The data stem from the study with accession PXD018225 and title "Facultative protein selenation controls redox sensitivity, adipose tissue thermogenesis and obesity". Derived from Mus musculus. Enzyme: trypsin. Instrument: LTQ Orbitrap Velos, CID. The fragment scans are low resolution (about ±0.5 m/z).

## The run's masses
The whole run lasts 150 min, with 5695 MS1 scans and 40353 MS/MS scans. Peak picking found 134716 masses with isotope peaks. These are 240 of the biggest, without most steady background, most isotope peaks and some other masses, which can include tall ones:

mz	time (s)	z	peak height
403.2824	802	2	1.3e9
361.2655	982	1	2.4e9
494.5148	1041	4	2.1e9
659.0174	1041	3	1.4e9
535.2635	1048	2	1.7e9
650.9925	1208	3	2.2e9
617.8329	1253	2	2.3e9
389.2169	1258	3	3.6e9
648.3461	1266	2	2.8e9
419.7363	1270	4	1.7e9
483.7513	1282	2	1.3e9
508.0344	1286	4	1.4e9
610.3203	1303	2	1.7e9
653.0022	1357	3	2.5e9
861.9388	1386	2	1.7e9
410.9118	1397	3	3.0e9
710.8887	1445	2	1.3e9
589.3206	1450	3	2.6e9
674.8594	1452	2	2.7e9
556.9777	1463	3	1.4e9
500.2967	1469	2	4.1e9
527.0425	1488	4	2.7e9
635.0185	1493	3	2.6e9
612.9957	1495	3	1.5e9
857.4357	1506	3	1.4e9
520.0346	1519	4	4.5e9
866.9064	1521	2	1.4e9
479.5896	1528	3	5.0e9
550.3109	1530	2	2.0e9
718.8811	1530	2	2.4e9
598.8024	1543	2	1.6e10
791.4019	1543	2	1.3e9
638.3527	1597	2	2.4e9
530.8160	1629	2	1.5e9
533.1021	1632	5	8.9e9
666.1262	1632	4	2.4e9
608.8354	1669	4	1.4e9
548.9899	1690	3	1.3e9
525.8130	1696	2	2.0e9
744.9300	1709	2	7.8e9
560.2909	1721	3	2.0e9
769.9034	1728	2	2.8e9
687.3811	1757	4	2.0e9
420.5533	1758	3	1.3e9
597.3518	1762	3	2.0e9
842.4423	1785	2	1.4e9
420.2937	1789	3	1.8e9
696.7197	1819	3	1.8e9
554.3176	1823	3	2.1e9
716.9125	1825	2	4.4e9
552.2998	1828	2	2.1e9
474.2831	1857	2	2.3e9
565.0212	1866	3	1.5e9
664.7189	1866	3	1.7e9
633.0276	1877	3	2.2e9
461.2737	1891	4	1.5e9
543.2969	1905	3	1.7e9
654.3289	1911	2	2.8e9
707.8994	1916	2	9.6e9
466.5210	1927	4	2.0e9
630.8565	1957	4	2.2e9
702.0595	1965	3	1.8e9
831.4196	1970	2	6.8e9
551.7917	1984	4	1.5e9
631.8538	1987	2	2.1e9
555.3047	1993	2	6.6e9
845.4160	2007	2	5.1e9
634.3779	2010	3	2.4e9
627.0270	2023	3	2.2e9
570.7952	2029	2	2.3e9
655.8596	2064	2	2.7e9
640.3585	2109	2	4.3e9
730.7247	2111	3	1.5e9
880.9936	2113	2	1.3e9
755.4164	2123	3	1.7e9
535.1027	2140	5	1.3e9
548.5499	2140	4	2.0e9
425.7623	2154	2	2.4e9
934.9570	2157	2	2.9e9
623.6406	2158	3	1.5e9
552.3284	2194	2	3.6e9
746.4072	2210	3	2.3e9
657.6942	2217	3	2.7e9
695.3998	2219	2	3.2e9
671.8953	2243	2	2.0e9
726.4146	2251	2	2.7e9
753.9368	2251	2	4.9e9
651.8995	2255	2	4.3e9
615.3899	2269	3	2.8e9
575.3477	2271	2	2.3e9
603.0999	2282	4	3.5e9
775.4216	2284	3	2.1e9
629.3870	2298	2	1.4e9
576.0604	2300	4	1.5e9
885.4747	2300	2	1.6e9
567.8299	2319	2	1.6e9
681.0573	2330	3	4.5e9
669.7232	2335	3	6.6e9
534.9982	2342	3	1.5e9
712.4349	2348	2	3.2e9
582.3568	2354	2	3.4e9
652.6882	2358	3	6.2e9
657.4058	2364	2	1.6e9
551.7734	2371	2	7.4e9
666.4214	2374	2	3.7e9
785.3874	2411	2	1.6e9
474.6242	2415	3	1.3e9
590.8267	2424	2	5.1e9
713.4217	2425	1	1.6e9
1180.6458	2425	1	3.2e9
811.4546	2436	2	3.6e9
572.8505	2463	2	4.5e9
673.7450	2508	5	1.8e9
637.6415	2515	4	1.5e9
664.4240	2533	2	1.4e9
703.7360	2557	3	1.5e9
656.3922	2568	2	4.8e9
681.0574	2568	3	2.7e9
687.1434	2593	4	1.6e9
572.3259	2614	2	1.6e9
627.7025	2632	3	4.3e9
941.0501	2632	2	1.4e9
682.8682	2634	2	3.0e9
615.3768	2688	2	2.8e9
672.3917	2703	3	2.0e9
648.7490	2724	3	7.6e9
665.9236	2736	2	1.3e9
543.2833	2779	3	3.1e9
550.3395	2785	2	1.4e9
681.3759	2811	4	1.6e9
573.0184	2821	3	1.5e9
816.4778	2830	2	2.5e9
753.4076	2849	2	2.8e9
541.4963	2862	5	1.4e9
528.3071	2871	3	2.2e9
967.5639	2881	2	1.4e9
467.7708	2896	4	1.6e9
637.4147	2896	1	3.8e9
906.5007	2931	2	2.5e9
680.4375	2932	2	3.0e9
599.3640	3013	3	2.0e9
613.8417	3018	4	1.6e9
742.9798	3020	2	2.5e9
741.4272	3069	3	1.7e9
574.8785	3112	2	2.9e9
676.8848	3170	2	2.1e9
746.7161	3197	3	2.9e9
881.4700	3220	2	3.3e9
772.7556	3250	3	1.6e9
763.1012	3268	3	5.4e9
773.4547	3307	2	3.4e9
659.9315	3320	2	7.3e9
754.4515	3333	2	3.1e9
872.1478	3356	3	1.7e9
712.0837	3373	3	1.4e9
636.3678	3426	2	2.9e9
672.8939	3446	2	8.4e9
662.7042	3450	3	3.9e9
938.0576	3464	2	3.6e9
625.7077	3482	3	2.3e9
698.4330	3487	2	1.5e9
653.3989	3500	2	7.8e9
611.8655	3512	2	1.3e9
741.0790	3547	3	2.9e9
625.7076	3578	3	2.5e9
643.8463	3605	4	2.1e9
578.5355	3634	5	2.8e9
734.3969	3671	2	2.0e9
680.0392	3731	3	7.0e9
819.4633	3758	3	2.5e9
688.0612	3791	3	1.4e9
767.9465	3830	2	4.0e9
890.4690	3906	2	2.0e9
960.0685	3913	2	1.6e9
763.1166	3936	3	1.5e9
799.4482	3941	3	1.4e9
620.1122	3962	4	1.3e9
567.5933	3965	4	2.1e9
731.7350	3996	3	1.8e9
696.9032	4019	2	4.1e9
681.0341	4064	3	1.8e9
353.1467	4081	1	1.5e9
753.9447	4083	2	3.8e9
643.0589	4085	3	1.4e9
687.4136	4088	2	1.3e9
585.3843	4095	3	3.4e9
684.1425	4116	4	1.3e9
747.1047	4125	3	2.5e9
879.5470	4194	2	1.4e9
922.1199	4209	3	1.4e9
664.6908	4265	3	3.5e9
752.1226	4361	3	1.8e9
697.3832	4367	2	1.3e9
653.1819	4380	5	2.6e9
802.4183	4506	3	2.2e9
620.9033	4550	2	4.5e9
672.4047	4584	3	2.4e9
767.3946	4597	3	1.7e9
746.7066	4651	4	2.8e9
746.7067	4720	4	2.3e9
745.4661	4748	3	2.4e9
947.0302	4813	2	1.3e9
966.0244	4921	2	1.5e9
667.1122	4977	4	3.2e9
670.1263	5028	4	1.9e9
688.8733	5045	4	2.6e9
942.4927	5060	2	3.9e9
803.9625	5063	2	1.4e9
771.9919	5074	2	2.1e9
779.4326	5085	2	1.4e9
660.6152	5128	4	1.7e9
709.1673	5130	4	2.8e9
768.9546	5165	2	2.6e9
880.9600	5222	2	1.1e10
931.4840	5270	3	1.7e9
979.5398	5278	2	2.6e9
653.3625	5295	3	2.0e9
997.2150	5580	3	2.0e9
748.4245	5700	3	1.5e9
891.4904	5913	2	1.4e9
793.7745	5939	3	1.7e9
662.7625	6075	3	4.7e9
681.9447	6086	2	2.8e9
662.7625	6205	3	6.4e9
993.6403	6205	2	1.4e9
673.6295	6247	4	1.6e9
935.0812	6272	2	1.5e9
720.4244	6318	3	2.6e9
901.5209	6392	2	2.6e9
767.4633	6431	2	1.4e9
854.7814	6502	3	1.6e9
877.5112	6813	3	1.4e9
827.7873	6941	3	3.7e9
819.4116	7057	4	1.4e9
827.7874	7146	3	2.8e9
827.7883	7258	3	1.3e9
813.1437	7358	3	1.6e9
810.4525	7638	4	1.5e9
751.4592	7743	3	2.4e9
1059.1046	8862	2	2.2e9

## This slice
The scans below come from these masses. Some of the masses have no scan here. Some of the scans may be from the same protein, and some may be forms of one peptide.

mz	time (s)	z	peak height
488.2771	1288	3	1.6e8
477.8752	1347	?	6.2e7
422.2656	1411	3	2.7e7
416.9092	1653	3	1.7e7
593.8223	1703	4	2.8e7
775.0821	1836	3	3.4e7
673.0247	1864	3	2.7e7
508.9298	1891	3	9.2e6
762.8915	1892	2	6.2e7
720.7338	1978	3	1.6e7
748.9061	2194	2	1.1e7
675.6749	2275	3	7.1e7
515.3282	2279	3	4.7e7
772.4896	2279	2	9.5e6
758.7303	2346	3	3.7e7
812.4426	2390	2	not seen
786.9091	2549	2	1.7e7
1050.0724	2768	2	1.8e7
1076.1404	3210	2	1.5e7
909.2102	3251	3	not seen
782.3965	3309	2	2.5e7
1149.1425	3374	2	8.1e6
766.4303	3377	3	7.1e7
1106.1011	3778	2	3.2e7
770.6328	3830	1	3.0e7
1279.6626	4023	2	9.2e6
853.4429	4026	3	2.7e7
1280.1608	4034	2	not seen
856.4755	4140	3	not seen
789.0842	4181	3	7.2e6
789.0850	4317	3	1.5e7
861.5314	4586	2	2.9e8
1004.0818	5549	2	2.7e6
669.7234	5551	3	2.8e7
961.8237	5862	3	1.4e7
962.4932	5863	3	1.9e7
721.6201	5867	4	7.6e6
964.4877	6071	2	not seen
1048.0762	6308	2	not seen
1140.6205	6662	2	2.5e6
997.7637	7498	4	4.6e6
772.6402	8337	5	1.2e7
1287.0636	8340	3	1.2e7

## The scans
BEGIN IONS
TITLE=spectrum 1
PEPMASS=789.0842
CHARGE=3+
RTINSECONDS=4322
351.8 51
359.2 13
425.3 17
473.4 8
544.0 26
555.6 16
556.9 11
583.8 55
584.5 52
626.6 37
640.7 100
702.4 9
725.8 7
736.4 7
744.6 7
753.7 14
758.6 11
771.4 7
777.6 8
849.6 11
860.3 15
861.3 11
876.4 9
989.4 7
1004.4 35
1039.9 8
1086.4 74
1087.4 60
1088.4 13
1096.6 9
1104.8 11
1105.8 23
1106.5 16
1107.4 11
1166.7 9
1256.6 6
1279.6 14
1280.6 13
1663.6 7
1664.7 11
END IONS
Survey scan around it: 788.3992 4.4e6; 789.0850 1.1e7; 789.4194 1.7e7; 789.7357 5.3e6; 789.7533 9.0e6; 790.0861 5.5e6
Putative IDs: {"(tmt)-K(tmt)DFPYGIPEC(nem)GTDALR": "99%"}
Peaks accounted for: b2++ at 351.8; y3 at 359.2; b3++ at 425.3; y9++ at 544.0; b5++ at 555.6; b6++ at 583.8; b7++ at 640.7; b2 at 702.4; b9-H2O++ at 744.6; b9++ at 753.7; b3 at 849.6; y7 at 860.3; y8 at 989.4; b13++ at 1004.4; b14++ at 1039.9; y9 at 1086.4; y9 M+1 at 1087.4; b6 at 1166.7; y11 at 1256.6; b7 at 1279.6; b7 M+1 at 1280.6; y14 at 1663.6

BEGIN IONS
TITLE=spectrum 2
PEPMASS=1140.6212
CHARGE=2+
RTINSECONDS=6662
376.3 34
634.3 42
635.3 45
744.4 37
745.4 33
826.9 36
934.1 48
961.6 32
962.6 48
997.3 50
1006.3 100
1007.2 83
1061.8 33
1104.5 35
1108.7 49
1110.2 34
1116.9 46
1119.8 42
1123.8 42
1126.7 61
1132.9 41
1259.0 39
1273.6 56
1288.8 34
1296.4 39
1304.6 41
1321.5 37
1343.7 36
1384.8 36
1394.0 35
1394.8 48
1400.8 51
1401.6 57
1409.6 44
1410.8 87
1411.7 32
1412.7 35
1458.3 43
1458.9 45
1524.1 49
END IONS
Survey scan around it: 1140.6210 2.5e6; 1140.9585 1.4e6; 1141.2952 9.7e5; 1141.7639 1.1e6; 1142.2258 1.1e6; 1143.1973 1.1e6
Putative IDs: unknown

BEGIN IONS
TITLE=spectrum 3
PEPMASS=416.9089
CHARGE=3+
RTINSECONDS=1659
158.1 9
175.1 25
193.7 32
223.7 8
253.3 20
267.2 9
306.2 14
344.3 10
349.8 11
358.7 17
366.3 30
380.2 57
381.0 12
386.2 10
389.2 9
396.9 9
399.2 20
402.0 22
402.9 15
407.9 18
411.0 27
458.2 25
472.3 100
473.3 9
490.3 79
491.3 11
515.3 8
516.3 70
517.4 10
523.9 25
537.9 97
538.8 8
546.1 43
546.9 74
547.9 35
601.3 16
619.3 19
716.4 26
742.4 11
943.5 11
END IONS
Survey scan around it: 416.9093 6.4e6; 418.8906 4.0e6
Putative IDs: {"(tmt)-RFPEALMR": "99%"}
Peaks accounted for: y1-NH3 at 158.1; y1 at 175.1; b1++ at 193.7; b2++ at 267.2; y2 at 306.2; y6-H2O++ at 349.8; y6++ at 358.7; b4++ at 380.2; b1 at 386.2; precursor-H2O+++ at 411.0; b6++ at 472.3; y4 at 490.3; y4 M+1 at 491.3; b2-H2O at 515.3; b2-NH3 at 516.3; b2-NH3 M+1 at 517.4; b7++ at 537.9; y5-H2O at 601.3; y5 at 619.3; y6 at 716.4; b4-NH3 at 742.4; b6 at 943.5

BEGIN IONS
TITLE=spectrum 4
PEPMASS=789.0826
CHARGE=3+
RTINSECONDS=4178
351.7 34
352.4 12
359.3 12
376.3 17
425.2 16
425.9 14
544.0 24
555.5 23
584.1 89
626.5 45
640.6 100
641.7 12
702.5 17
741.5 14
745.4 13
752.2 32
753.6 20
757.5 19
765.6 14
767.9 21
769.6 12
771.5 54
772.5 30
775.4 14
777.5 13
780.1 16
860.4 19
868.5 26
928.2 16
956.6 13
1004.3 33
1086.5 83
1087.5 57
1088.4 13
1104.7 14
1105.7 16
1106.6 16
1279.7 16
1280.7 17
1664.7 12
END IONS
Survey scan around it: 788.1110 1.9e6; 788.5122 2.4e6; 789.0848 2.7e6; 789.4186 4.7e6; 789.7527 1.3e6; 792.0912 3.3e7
Same precursor as scan 1, but 2 min earlier. Recurring here: scan 1's b7, b7++, b9++, b13++, y3, y7, y9 and y9++.
Putative IDs: {"(tmt)-K(tmt)DFPYGIPEC(nem)GTDALR": "90%"}
Peaks accounted for: b2++ at 351.7; y3 at 359.3; b3++ at 425.2; y9++ at 544.0; b5++ at 555.5; b6++ at 584.1; b7++ at 640.6; b2 at 702.5; b9++ at 753.6; y7 at 860.4; b13++ at 1004.3; y9 at 1086.5; y9 M+1 at 1087.5; b7 at 1279.7

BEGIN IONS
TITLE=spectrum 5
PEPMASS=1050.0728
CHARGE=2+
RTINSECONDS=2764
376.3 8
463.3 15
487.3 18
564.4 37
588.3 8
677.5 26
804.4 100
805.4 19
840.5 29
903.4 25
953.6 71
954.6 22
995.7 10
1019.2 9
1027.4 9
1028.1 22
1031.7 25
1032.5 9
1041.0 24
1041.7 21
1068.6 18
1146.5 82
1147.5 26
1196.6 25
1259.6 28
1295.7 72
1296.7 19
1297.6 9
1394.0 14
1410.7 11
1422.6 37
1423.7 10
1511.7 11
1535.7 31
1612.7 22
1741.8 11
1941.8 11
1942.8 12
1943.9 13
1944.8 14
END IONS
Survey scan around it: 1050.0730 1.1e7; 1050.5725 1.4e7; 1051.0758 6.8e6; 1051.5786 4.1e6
Putative IDs: {"(tmt)-QETTDVQDLYITSK(tmt)": "99%"}
Peaks accounted for: y1 at 376.3; y2 at 463.3; b2 at 487.3; y3 at 564.4; b3 at 588.3; y4 at 677.5; b5 at 804.4; b5 M+1 at 805.4; y5 at 840.5; b6 at 903.4; y6 at 953.6; y6 M+1 at 954.6; precursor-H2O++ at 1041.0; y7 at 1068.6; b8 at 1146.5; b8 M+1 at 1147.5; y8 at 1196.6; b9 at 1259.6; y9 at 1295.7; y9 M+1 at 1296.7; y10 at 1410.7; b10 at 1422.6; b10 M+1 at 1423.7; y11 at 1511.7; b11 at 1535.7; y12 at 1612.7; y13 at 1741.8

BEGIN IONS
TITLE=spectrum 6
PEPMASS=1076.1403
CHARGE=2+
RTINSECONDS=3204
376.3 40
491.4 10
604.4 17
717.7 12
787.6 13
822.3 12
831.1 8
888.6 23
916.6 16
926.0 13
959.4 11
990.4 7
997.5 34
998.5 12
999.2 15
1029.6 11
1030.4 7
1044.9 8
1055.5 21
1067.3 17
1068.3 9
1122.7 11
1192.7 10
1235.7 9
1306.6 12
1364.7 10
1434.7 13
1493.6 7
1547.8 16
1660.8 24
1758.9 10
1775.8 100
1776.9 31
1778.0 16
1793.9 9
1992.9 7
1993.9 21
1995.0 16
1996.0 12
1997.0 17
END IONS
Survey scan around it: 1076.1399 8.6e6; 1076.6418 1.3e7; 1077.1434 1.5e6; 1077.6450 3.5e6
Putative IDs: {"(tmt)-AK(tmt)EEIYNQLLDK(tmt)": "99%"}
Peaks accounted for: y1 at 376.3; y2 at 491.4; y3 at 604.4; b3 at 787.6; b10++ at 831.1; a4 or b11++ at 888.6; b4 at 916.6; y11++ at 926.0; y6 at 959.4; b5 at 1029.6; b5 M+1 at 1030.4; precursor-H2O++ at 1067.3; y7 at 1122.7; b6 at 1192.7; y8 at 1235.7; b7 at 1306.6; y9 at 1364.7; b8 at 1434.7; y10 at 1493.6; b9 at 1547.8; b10 at 1660.8; b11-NH3 at 1758.9; b11 at 1775.8; b11 M+1 at 1776.9

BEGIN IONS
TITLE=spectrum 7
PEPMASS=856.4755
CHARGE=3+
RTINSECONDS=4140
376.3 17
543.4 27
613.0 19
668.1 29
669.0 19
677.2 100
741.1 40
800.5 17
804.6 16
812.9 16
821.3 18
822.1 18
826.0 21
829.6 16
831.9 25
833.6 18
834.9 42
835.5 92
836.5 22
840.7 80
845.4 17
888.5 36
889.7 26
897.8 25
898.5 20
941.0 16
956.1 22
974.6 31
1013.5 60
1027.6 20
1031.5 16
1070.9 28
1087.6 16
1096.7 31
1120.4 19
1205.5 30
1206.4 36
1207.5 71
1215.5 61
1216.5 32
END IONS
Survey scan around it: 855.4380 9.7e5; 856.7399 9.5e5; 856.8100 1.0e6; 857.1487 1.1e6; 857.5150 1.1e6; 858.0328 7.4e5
Putative IDs: {"(tmt)-VVDDDDLVDQHLISELRK(tmt)": "99%"}
Peaks accounted for: y1 at 376.3; b3 at 543.4; y8++ at 613.0; y9-H2O++ at 668.1; y9++ at 677.2; b11++ at 741.1; y12++ at 840.7; b6 at 888.5; y13++ at 898.5; y6 at 974.6; y15++ at 1013.5; y16++ at 1070.9; y7 at 1087.6; b17++ at 1096.7; y17++ at 1120.4; b9 at 1215.5; b9 M+1 at 1216.5

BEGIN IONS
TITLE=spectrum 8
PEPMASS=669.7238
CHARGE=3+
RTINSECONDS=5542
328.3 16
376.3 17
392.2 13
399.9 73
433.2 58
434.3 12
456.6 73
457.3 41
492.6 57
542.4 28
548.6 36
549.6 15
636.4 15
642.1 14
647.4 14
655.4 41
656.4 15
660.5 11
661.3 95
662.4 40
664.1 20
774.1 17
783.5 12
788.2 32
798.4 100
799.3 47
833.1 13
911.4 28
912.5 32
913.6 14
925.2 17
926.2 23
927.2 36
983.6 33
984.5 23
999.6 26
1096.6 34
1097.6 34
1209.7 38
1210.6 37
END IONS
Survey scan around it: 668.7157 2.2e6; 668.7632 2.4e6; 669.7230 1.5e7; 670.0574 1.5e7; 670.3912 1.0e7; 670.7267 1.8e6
Putative IDs: {"(tmt)-IAQLQEALLHC(nem)GK(tmt)": "99%"}
Peaks accounted for: b4++ at 328.3; y1 at 376.3; b5++ at 392.2; y4++ at 399.9; y2 at 433.2; y2 M+1 at 434.3; b6++ at 456.6; b7++ at 492.6; b3 at 542.4; y7++ or b8++ at 548.6; b4 at 655.4; b4 M+1 at 656.4; y3 at 661.3; y3 M+1 at 662.4; precursor-H2O+++ at 664.1; b5 at 783.5; b11++ at 788.2; y4 at 798.4; y4 M+1 at 799.3; y12++ at 833.1; y5 at 911.4; b6 at 912.5; b6 M+1 at 913.6; b7 at 983.6; b7 M+1 at 984.5; b8 at 1096.6; b9 at 1209.7; b9 M+1 at 1210.6

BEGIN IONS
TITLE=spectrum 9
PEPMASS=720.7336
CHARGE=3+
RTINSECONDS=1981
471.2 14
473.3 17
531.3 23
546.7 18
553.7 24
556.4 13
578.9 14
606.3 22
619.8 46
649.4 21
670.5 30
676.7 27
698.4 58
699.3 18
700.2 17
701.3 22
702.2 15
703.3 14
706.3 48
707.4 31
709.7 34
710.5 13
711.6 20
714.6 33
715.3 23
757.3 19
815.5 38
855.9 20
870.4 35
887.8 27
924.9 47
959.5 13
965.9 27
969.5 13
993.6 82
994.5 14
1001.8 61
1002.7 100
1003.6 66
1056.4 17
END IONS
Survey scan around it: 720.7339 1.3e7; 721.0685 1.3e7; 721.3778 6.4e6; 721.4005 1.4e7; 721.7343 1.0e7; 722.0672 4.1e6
Putative IDs: {"(tmt)-GVGLNSTTQSVLSRPMQR": "90%"}
Peaks accounted for: y4 at 531.3; b4 at 556.4; b10-H2O++ at 578.9; b5 at 670.5; b6 or y6-NH3 at 757.3; b14++ at 815.5; b8 at 959.5; y8-NH3 at 969.5; b17++ at 993.6

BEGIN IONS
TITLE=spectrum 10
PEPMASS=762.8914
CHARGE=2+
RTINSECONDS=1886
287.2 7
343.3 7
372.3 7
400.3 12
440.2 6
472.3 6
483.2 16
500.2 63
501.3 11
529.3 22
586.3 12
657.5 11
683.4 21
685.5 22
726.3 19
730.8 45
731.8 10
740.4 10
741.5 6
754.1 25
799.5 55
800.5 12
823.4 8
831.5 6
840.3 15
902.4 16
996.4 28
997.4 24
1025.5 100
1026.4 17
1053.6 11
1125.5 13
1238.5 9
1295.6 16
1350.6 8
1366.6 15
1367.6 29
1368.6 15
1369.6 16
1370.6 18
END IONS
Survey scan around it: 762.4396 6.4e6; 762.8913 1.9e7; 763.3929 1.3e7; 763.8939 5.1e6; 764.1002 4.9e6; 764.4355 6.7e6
Putative IDs: {"(tmt)-GIEGVNPEPC(nem)R": "99%"}
Peaks accounted for: b1 at 287.2; a2 at 372.3; b2 at 400.3; y3-NH3 at 483.2; y3 at 500.2; b3 at 529.3; b4 at 586.3; b5 at 685.5; y5 at 726.3; precursor-H2O++ at 754.1; b6 at 799.5; b6 M+1 at 800.5; y6-NH3 at 823.4; y6 at 840.3; y8 at 996.4; b8 at 1025.5; b8 M+1 at 1026.4; y9 at 1125.5; y10 at 1238.5; b10 at 1350.6

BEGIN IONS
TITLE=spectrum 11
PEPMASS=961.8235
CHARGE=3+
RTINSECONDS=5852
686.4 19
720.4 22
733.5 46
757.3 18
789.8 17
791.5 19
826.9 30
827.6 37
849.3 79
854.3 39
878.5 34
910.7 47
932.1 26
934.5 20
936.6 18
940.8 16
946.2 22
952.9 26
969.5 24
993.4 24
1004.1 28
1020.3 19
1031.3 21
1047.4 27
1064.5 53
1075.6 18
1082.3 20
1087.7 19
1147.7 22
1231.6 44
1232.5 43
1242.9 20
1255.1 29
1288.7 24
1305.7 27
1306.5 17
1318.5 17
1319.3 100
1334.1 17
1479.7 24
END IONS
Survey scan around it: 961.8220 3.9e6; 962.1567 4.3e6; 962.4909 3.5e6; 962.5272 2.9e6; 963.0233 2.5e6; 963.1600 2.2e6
Putative IDs: {"(tmt)-SVC(nem)IPDMMPHIQLADSAEQSK(tmt)": "99%"}
Peaks accounted for: y4 at 720.4; b10++ at 733.5; b4 at 757.3; b11++ at 789.8; y5 at 791.5; y13++ at 826.9; y6 at 878.5; b13++ at 910.7; b14++ at 946.2; b6 at 969.5; y7 at 993.4; y8 at 1064.5; b8 at 1231.6; b8 M+1 at 1232.5; y10-NH3 at 1288.7; y10 at 1305.7; y10 M+1 at 1306.5

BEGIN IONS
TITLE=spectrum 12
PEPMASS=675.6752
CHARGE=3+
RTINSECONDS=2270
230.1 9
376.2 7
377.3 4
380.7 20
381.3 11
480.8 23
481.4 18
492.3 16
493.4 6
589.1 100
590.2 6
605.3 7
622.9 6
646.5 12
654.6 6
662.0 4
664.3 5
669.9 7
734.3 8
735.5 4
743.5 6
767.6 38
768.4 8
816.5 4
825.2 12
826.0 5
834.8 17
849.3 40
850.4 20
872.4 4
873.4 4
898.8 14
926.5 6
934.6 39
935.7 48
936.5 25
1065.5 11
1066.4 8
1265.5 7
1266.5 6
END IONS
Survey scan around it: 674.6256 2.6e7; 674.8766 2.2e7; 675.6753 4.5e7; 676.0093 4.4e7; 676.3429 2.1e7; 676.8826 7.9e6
Putative IDs: {"(tmt)-FDIEDSEAEC(nem)RK(tmt)": "99%"}
Peaks accounted for: y1 at 376.2; y3++ at 380.7; y5++ at 480.8; b2 at 492.3; b2 M+1 at 493.4; y7++ at 589.1; b3 at 605.3; y8++ at 646.5; precursor-H2O+++ at 669.9; b4 at 734.3; b4 M+1 at 735.5; y3-NH3 at 743.5; y10++ at 767.6; y11++ or b11++ at 825.2; b5 at 849.3; b5 M+1 at 850.4; y4-NH3 at 872.4; b7 at 1065.5; b7 M+1 at 1066.4; b9 at 1265.5; b9 M+1 at 1266.5

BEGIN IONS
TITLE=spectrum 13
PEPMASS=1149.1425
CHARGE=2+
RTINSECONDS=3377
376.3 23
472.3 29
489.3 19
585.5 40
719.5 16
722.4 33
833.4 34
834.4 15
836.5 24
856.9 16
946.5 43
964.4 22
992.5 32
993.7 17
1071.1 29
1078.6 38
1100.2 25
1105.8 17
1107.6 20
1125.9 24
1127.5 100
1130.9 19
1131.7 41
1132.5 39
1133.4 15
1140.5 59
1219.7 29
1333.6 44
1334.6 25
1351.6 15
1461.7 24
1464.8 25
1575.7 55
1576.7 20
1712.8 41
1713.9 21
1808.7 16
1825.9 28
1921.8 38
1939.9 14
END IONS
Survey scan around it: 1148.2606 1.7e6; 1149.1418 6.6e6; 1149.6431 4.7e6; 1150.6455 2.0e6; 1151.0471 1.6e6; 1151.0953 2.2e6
Putative IDs: {"(tmt)-ELLHNQNSWLNTELK(tmt)": "99%"}
Peaks accounted for: y1 at 376.3; b2 at 472.3; y2 at 489.3; b3 at 585.5; y4 at 719.5; b4 at 722.4; y5 at 833.4; y5 M+1 at 834.4; b5 at 836.5; y12++ at 856.9; y6 at 946.5; b6 at 964.4; b7 at 1078.6; precursor-H2O++ at 1140.5; y8 at 1219.7; y9 at 1333.6; b9 at 1351.6; y10 at 1461.7; b10 at 1464.8; y11 at 1575.7; y11 M+1 at 1576.7; y12 at 1712.8; y12 M+1 at 1713.9; b13 at 1808.7; y13 at 1825.9; b14 at 1921.8

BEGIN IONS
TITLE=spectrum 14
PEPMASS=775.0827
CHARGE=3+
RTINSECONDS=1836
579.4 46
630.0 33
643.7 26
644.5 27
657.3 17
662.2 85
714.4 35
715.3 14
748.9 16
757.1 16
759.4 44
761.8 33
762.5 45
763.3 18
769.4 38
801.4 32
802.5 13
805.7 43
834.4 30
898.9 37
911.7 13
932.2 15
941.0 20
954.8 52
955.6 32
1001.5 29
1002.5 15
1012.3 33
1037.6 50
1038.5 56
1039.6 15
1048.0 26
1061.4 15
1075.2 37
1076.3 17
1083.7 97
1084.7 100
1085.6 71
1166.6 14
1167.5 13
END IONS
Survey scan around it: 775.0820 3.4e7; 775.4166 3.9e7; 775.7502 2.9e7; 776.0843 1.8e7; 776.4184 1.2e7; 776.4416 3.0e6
Putative IDs: {"(tmt)-ANLGSEAEREPLLGPGSPGSR": "99%"}
Peaks accounted for: b9++ at 579.4; b10++ at 643.7; y7 at 657.3; y13++ at 662.2; y8 at 714.4; y8 M+1 at 715.3; b12++ at 748.9; y15++ at 761.8; precursor-H2O+++ at 769.4; b6 at 801.4; b6 M+1 at 802.5; b13++ at 805.7; b14++ at 834.4; y18++ at 898.9; b17++ or y19++ at 954.8; b8 at 1001.5; b8 M+1 at 1002.5; y20++ at 1012.3; y11 at 1037.6; b20++ at 1075.2; y12 at 1166.6

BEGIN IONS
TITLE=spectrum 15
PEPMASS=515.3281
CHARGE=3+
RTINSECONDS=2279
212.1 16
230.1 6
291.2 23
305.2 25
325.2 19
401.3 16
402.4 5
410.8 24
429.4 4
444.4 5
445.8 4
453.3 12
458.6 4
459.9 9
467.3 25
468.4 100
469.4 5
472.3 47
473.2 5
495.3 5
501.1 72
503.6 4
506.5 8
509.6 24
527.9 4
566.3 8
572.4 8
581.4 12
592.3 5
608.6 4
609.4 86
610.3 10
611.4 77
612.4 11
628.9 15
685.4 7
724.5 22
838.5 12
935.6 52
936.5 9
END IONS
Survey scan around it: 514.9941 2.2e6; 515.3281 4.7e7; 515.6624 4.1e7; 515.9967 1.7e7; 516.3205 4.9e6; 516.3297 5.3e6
Putative IDs: {"(tmt)-HK(tmt)PNLIAHR": "85%", "none of these": "15%"}
Peaks accounted for: y5++ at 305.2; y7++ at 410.8; b4++ at 468.4; precursor-H2O+++ at 509.6; b6-H2O++ at 572.4; b6++ at 581.4; y5-NH3 at 592.3; y5 at 609.4; y5 M+1 at 610.3; b8++ at 685.4; b2 at 724.5; b4 at 935.6; b4 M+1 at 936.5

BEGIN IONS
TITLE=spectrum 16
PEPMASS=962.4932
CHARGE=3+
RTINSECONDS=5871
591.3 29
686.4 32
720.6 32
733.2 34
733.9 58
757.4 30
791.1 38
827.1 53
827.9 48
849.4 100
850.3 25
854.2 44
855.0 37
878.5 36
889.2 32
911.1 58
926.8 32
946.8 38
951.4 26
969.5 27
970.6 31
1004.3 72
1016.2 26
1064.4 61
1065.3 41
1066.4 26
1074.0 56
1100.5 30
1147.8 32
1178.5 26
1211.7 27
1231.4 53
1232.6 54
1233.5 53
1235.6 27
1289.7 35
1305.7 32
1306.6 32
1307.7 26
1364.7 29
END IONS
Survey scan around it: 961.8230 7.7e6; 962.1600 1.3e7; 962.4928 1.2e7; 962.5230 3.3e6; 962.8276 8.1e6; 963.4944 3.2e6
Putative IDs: {"(tmt)-SVC(nem)IPDMMPHIQ(deam)LADSAEQSK(tmt) picked at isotope +1": "55%", "(tmt)-SVC(nem)IPDMMPHIQLADSAEQSK(tmt) picked at isotope +2": "35%"}
Deamidation and a 13C precursor both add about 1 Da.
Peaks accounted for (top candidate): y3 at 591.3; b10++ at 733.2; b4 at 757.4; y5 at 791.1; b12++ or b5 at 854.2; y6 at 878.5; b13++ at 911.1; b14++ at 946.8; b6-H2O at 951.4; b6 at 969.5; b15++ at 1004.3; y16++ at 1016.2; y8 at 1064.4; y8 M+1 at 1065.3; b7 at 1100.5; b18++ at 1147.8; b19++ at 1211.7; b8 at 1231.4

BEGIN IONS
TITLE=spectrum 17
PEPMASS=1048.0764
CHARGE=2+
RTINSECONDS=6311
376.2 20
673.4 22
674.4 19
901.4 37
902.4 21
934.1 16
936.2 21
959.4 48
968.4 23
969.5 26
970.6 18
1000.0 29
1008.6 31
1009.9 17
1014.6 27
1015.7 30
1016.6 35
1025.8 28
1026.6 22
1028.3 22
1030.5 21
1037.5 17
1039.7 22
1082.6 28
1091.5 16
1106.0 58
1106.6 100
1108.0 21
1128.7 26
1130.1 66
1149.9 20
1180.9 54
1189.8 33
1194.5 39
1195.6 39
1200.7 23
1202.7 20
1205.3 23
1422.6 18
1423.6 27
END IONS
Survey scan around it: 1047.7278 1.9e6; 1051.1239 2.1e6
Putative IDs: {"(tmt)-GSTQSFMLLC(nem)PSLK(tmt)": "90%"}
Peaks accounted for: y1 at 376.2; y4 at 673.4; y5 at 901.4; y5 M+1 at 902.4; b7 at 968.4; y6 at 1014.6; b9 at 1194.5; b10 at 1422.6

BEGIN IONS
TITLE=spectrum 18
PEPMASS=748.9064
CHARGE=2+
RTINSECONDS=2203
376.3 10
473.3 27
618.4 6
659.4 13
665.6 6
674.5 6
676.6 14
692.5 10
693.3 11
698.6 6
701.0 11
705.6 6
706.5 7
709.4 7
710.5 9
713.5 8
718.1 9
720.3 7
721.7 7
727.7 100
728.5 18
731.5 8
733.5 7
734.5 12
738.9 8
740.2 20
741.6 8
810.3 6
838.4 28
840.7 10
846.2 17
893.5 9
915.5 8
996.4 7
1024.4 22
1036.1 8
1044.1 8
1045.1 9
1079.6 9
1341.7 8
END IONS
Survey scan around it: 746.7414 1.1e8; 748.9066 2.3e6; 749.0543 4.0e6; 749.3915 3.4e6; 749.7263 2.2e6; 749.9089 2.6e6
Putative IDs: {"(tmt)-GMYGAEWPK(tmt)": "99%"}
Peaks accounted for: y1 at 376.3; y2 at 473.3; y3 at 659.4; b5 at 709.4; precursor-H2O++ at 740.2; a6 at 810.3; b6 at 838.4; a7 at 996.4; b7 at 1024.4; y7 at 1079.6

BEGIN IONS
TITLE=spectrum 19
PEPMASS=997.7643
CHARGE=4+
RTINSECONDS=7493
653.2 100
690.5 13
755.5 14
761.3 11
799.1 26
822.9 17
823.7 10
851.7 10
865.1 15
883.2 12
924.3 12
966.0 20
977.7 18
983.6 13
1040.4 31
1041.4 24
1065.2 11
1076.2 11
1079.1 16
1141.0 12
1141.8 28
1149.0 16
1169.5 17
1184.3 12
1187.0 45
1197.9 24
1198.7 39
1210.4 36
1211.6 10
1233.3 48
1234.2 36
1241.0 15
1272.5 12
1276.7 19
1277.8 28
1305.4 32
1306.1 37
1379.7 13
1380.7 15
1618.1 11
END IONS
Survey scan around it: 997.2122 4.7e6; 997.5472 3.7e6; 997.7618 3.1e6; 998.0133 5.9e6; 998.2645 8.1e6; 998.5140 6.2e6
Putative IDs: {"(tmt)-VWPPADRGPVPSTSGLSSEMLASGPIEGC(nem)PLLAGER": "90%"}
Peaks accounted for: b10++ at 653.2; y12++ at 690.5; y7 at 755.5; b16++ at 924.3; y8 at 983.6; y9 at 1040.4; y9 M+1 at 1041.4; b20++ at 1141.0; y10 at 1169.5; b21++ at 1197.9; b22++ at 1233.3; b23++ or a10 at 1276.7; b24++ at 1305.4; y12 at 1379.7

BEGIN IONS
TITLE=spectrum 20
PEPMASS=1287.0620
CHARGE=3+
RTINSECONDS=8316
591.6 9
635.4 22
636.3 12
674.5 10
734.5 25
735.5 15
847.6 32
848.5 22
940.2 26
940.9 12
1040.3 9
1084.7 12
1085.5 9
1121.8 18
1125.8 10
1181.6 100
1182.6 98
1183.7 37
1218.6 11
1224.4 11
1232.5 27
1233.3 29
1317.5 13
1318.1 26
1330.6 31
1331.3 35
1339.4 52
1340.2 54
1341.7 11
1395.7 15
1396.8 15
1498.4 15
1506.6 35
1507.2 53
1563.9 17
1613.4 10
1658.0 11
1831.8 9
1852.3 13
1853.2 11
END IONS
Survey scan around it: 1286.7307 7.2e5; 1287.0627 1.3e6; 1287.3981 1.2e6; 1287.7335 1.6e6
Putative IDs: {"(tmt)-YLEVIPFSDIK(tmt)DEAGNNVLTPPEAIQLGK(tmt) picked at isotope +1": "90%"}
Peaks accounted for: y9++ at 591.6; b3 at 635.4; b3 M+1 at 636.3; y4 at 674.5; b4 at 734.5; b4 M+1 at 735.5; b5 at 847.6; b5 M+1 at 848.5; b12++ at 940.2; b14++ at 1040.3; y8 at 1084.7; y8 M+1 at 1085.5; b16++ at 1125.8; y9 at 1181.6; b18++ at 1232.5; b20++ at 1339.4; y11 at 1395.7; y11 M+1 at 1396.8; y24++ at 1506.6

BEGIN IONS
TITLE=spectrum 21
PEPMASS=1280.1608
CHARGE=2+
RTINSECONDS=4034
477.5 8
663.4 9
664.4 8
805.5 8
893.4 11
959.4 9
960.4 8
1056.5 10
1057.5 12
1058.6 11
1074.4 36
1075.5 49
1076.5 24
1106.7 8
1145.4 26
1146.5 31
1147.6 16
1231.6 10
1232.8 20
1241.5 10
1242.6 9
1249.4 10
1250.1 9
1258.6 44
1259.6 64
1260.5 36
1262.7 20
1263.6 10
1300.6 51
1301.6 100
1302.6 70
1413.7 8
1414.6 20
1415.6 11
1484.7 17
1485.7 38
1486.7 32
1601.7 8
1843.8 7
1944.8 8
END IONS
Putative IDs: {"(tmt)-DASLTNQDALPFYTEGETK(tmt) picked at isotope +1": "85%", "none of these": "15%"}
Peaks accounted for: y2 at 477.5; y4 at 663.4; y6 at 893.4; b7 at 959.4; y7 or b8-H2O at 1056.5; b8-NH3 at 1057.5; b8 at 1074.4; b9 at 1145.4; b10-NH3 at 1241.5; b10-NH3 M+1 at 1242.6; b10 at 1258.6; y9 at 1300.6; y10 at 1413.7; y11 at 1484.7; b12-NH3 at 1485.7; b12-NH3 M+1 at 1486.7

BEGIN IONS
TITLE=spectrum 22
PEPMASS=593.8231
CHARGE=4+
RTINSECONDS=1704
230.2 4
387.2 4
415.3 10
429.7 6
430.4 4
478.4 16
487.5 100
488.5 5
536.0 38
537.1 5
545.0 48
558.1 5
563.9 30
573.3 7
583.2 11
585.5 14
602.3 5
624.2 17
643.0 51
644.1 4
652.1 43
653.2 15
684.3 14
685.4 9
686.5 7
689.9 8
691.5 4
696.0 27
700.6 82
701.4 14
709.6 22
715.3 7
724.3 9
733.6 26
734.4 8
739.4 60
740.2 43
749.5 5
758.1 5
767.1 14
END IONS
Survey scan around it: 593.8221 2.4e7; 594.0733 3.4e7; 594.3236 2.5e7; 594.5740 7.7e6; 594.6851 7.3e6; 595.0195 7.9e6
Putative IDs: {"(tmt)-GQPGDRDDVDDLK(tmt)SQLR": "99%"}
Peaks accounted for: a2 at 387.2; b2 at 415.3; b7++ at 478.4; y6++ at 487.5; b8++ at 536.0; y7++ at 545.0; y12+++ at 563.9; b9++ at 585.5; b13+++ at 624.2; b10++ at 643.0; y9++ at 652.1; b5 at 684.3; b11-H2O++ at 691.5; b11++ at 700.6; y10++ at 709.6; b16+++ at 733.6; y11++ at 767.1

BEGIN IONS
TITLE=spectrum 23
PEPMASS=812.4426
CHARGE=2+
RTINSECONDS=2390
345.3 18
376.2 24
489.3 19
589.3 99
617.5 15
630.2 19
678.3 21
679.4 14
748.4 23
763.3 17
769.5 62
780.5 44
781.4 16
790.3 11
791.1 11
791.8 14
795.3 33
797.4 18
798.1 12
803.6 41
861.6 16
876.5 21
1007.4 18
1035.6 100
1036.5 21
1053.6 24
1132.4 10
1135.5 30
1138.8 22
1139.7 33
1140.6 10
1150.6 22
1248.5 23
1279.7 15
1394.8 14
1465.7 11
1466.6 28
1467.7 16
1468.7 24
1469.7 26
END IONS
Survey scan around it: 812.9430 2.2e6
Putative IDs: {"(tmt)-DEDSSLMQLK(tmt)": "99%"}
Peaks accounted for: b1 at 345.3; y1 at 376.2; y2 at 489.3; b3 at 589.3; y3 at 617.5; y4 at 748.4; b5 at 763.3; precursor-H2O++ at 803.6; y5 at 861.6; b6 at 876.5; b7 at 1007.4; y7 at 1035.6; y7 M+1 at 1036.5; b8 at 1135.5; y8 at 1150.6; b9 at 1248.5; y9 at 1279.7

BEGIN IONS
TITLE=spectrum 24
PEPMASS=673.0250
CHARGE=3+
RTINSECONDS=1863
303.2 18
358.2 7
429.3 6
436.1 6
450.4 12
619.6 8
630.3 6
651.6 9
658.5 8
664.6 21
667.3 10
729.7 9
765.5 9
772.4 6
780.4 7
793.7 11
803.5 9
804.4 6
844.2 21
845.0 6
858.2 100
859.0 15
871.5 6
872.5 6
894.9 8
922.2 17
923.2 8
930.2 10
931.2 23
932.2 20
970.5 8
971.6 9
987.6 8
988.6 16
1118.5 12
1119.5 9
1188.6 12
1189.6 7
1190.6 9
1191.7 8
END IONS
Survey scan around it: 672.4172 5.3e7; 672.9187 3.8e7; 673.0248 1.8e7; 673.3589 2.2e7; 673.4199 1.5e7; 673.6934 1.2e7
Putative IDs: {"(tmt)-TC(nem)AIRPAGIYGAGEQR": "99%"}
Peaks accounted for: y2 at 303.2; b5++ at 450.4; b9++ at 619.6; b3 at 630.3; precursor-H2O+++ at 667.3; b11++ or y14++ at 729.7; y7 at 780.4; b13++ at 793.7; y15++ at 844.2; b14++ at 858.2; a5 at 871.5; b15++ at 922.2; y11 at 1118.5; y11 M+1 at 1119.5

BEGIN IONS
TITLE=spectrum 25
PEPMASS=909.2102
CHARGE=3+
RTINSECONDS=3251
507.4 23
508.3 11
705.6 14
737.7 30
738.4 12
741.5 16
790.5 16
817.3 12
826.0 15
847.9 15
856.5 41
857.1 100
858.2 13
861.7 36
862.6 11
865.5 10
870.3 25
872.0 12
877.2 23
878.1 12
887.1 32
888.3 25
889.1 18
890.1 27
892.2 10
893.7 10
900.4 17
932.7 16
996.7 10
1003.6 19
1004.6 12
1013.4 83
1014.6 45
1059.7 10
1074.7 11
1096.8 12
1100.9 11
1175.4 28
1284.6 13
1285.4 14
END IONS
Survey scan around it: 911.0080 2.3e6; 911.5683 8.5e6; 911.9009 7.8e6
Putative IDs: {"(tmt)-LRDGNLDPGELAVAAAAQK(tmt)K(tmt) picked at isotope +1": "90%"}
Peaks accounted for: b7++ at 507.4; b11++ at 705.6; b13++ at 790.5; b14++ at 826.0; y13++ at 856.5; y3 or b15++ at 861.7; y4 or b17++ at 932.7; b18++ at 996.7; y5 at 1003.6; y5 M+1 at 1004.6; b7 at 1013.4; b7 M+1 at 1014.6; y6 at 1074.7; b19++ at 1175.4

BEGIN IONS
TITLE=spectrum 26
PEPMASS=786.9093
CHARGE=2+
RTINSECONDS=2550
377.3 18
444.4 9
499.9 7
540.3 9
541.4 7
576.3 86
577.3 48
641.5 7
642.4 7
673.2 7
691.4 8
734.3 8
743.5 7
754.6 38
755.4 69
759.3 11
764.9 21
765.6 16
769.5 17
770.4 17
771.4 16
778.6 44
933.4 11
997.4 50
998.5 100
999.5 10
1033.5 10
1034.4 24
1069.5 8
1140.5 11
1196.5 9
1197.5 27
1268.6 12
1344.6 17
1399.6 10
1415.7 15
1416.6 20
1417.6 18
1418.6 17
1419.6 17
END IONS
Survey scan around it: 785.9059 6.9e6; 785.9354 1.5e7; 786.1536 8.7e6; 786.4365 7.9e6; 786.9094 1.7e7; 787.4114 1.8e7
Putative IDs: {"(tmt)-FYTQLDAAQMR": "99%"}
Peaks accounted for: b1 at 377.3; b2 at 540.3; y5 at 576.3; b3 at 641.5; y6-H2O at 673.2; y6 at 691.4; b4 at 769.5; b6 at 997.4; y9 at 1033.5; y10 at 1196.5

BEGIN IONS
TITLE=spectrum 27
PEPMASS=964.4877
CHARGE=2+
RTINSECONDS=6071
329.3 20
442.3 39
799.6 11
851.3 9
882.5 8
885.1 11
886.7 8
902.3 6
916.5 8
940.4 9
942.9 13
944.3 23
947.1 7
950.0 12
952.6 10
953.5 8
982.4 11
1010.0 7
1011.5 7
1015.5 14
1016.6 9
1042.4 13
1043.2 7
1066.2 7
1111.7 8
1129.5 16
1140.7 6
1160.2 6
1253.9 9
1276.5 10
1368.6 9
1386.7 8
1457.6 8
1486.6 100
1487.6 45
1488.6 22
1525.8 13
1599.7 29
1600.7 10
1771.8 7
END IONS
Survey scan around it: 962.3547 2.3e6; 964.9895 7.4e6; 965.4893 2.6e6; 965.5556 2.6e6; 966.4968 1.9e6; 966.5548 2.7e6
Putative IDs: {"(tmt)-VIPLFSPQC(nem)GEC(nem)R": "99%"}
Peaks accounted for: b1 at 329.3; b2 at 442.3; b5 at 799.6; b6 at 886.7; y7 at 1042.4; b8 at 1111.7; y8 at 1129.5; y9 at 1276.5; y11 at 1486.6; y11 M+1 at 1487.6; b11 at 1525.8; y12 at 1599.7; y12 M+1 at 1600.7

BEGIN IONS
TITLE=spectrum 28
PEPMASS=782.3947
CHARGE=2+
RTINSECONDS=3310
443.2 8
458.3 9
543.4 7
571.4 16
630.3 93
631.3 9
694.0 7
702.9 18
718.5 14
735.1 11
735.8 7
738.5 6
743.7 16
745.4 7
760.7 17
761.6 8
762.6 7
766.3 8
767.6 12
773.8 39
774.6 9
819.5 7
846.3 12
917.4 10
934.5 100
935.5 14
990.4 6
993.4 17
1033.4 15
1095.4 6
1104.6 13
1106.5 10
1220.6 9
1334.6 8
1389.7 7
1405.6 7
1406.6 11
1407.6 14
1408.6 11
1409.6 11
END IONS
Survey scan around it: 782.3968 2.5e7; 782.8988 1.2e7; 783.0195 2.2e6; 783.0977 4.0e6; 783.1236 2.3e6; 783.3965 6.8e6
Putative IDs: {"(tmt)-NNLFTDVAC(nem)GR": "99%"}
Peaks accounted for: y3-NH3 at 443.2; b2 at 458.3; a3 at 543.4; b3 at 571.4; y5 at 630.3; y5 M+1 at 631.3; b4 at 718.5; y6 at 745.4; precursor-H2O++ at 773.8; b5 at 819.5; y7 at 846.3; b6-NH3 at 917.4; b6 at 934.5; b6 M+1 at 935.5; y8 at 993.4; b7 at 1033.4; b8 at 1104.6; y9 at 1106.5; y10 at 1220.6; b10 at 1389.7

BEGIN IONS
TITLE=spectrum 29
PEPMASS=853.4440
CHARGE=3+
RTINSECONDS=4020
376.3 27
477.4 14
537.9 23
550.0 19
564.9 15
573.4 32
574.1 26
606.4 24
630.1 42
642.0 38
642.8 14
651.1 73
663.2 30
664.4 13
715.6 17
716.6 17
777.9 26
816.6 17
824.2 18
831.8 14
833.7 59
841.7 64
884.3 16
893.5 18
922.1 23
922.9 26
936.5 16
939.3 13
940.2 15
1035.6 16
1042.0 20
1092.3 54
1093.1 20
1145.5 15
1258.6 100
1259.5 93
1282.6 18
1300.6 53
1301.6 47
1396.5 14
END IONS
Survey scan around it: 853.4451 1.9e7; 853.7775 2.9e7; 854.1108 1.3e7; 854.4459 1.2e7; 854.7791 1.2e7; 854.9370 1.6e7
Putative IDs: {"(tmt)-DASLTNQDALPFYTEGETK(tmt)": "90%"}
Peaks accounted for: y1 at 376.3; y2 at 477.4; b8++ at 537.9; b9++ at 573.4; y3 at 606.4; b10++ at 630.1; y9-H2O++ at 642.0; y9++ at 651.1; y4 at 663.2; y4 M+1 at 664.4; b13++ at 833.7; b14++ at 884.3; y6 at 893.5; b15-H2O++ at 939.3; b17++ at 1042.0; b18++ at 1092.3; b9 at 1145.5; b10 at 1258.6; b10 M+1 at 1259.5; y9-H2O at 1282.6; y9 at 1300.6; y9 M+1 at 1301.6

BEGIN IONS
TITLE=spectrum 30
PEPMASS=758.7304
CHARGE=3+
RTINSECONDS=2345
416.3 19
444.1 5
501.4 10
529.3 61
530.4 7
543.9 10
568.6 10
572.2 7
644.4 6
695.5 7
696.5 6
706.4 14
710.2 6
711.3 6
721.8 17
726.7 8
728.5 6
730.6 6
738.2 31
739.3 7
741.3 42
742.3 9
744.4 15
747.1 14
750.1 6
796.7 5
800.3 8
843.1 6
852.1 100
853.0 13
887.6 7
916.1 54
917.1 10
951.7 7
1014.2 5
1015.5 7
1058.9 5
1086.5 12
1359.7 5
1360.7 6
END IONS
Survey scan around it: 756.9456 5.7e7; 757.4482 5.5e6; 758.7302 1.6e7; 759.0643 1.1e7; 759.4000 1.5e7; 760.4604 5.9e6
Putative IDs: {"(tmt)-NREK(tmt)TGESNC(nem)C(nem)VIL": "50%", "none of these": "50%"}
Peaks accounted for: b10+++ at 568.6; y4 at 572.2; b9++ at 738.2; y5 at 800.3; b10-H2O++ at 843.1; b10++ at 852.1; b12++ at 1015.5; b8 at 1360.7

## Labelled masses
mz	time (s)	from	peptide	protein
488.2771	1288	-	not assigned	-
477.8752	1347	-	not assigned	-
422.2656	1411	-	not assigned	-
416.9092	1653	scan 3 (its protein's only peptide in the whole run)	(tmt)-RFPEALMR	Ctsa (rests on one peptide)
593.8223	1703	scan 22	(tmt)-GQPGDRDDVDDLK(tmt)SQLR	Tpr
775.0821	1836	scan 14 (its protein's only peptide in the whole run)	(tmt)-ANLGSEAEREPLLGPGSPGSR	Mfsd8 (rests on one peptide)
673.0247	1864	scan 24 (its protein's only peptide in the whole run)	(tmt)-TC(nem)AIRPAGIYGAGEQR	Sdr42e1 (rests on one peptide)
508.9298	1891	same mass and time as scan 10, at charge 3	(tmt)-GIEGVNPEPC(nem)R	Macf1
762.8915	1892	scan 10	(tmt)-GIEGVNPEPC(nem)R	Macf1
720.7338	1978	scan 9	(tmt)-GVGLNSTTQSVLSRPMQR	Rc3h1
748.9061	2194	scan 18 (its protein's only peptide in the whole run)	(tmt)-GMYGAEWPK(tmt)	Gltp (rests on one peptide)
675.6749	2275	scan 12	(tmt)-FDIEDSEAEC(nem)RK(tmt)	Macf1
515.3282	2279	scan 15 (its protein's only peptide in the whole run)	(tmt)-HK(tmt)PNLIAHR	Repin1 (rests on one peptide)
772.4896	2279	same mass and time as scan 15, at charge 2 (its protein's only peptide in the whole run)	(tmt)-HK(tmt)PNLIAHR	Repin1 (rests on one peptide)
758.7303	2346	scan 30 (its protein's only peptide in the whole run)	(tmt)-NREK(tmt)TGESNC(nem)C(nem)VIL (only a guess)	Ubl3, if the peptide is right (rests on one peptide)
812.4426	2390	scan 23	(tmt)-DEDSSLMQLK(tmt)	Rc3h1 (or a close relative)
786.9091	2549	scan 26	(tmt)-FYTQLDAAQMR	Pan3
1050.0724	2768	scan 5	(tmt)-QETTDVQDLYITSK(tmt)	Macf1
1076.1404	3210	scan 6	(tmt)-AK(tmt)EEIYNQLLDK(tmt)	Macf1
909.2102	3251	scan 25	(tmt)-LRDGNLDPGELAVAAAAQK(tmt)K(tmt) picked at isotope +1	Vars2
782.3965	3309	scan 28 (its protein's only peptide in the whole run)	(tmt)-NNLFTDVAC(nem)GR	Mapkbp1 (rests on one peptide)
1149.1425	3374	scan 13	(tmt)-ELLHNQNSWLNTELK(tmt)	Tpr
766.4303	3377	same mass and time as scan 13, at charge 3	(tmt)-ELLHNQNSWLNTELK(tmt)	Tpr
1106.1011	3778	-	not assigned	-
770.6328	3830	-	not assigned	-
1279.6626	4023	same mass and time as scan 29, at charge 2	(tmt)-DASLTNQDALPFYTEGETK(tmt)	Macf1
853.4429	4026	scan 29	(tmt)-DASLTNQDALPFYTEGETK(tmt)	Macf1
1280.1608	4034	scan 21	(tmt)-DASLTNQDALPFYTEGETK(tmt) picked at isotope +1	Macf1
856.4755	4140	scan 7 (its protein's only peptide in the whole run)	(tmt)-VVDDDDLVDQHLISELRK(tmt)	Ccdc80 (rests on one peptide)
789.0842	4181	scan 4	(tmt)-K(tmt)DFPYGIPEC(nem)GTDALR	Vars2
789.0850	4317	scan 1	(tmt)-K(tmt)DFPYGIPEC(nem)GTDALR	Vars2
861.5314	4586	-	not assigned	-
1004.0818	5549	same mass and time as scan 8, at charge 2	(tmt)-IAQLQEALLHC(nem)GK(tmt)	Macf1
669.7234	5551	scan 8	(tmt)-IAQLQEALLHC(nem)GK(tmt)	Macf1
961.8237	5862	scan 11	(tmt)-SVC(nem)IPDMMPHIQLADSAEQSK(tmt)	Macf1
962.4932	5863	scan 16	(tmt)-SVC(nem)IPDMMPHIQ(deam)LADSAEQSK(tmt) picked at isotope +1 (uncertain)	Macf1
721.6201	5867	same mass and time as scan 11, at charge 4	(tmt)-SVC(nem)IPDMMPHIQLADSAEQSK(tmt)	Macf1
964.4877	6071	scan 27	(tmt)-VIPLFSPQC(nem)GEC(nem)R	Adh1
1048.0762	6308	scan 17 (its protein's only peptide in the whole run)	(tmt)-GSTQSFMLLC(nem)PSLK(tmt)	Tsr1 (rests on one peptide)
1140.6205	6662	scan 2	not assigned	-
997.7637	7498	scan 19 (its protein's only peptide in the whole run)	(tmt)-VWPPADRGPVPSTSGLSSEMLASGPIEGC(nem)PLLAGER	Usp19 (rests on one peptide)
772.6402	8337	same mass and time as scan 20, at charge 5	(tmt)-YLEVIPFSDIK(tmt)DEAGNNVLTPPEAIQLGK(tmt) picked at isotope +1	Macf1
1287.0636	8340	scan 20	(tmt)-YLEVIPFSDIK(tmt)DEAGNNVLTPPEAIQLGK(tmt) picked at isotope +1	Macf1

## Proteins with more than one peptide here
- Scans 1, 4 and 25: 2 peptides of Valine--tRNA ligase, mitochondrial (Vars2, Q3U2A8). These scans cover residues 686-720 of its 1060 residues.
- Scans 5, 6, 8, 10, 11, 12, 16, 20, 21 and 29: 8 peptides of Microtubule-actin cross-linking factor 1, isoforms 1/2/3/4 (Macf1, Q9QXZ0). These scans cover residues 1924-1944, 2636-2664, 3025-3043, 3110-3123, 3307-3317, 5138-5149, 5295-5307 and 6340-6351 of its 7354 residues.
- Scans 9 and 23: 2 peptides of Roquin-1 (Rc3h1, Q4VGL6). These scans cover residues 118-135 and 261-270 of its 1130 residues. 1 of the peptides could also come from a close relative.
- Scans 13 and 22: 2 peptides of Nucleoprotein TPR (Tpr, F6ZDS4). These scans cover residues 262-276 and 1000-1016 of its 2431 residues.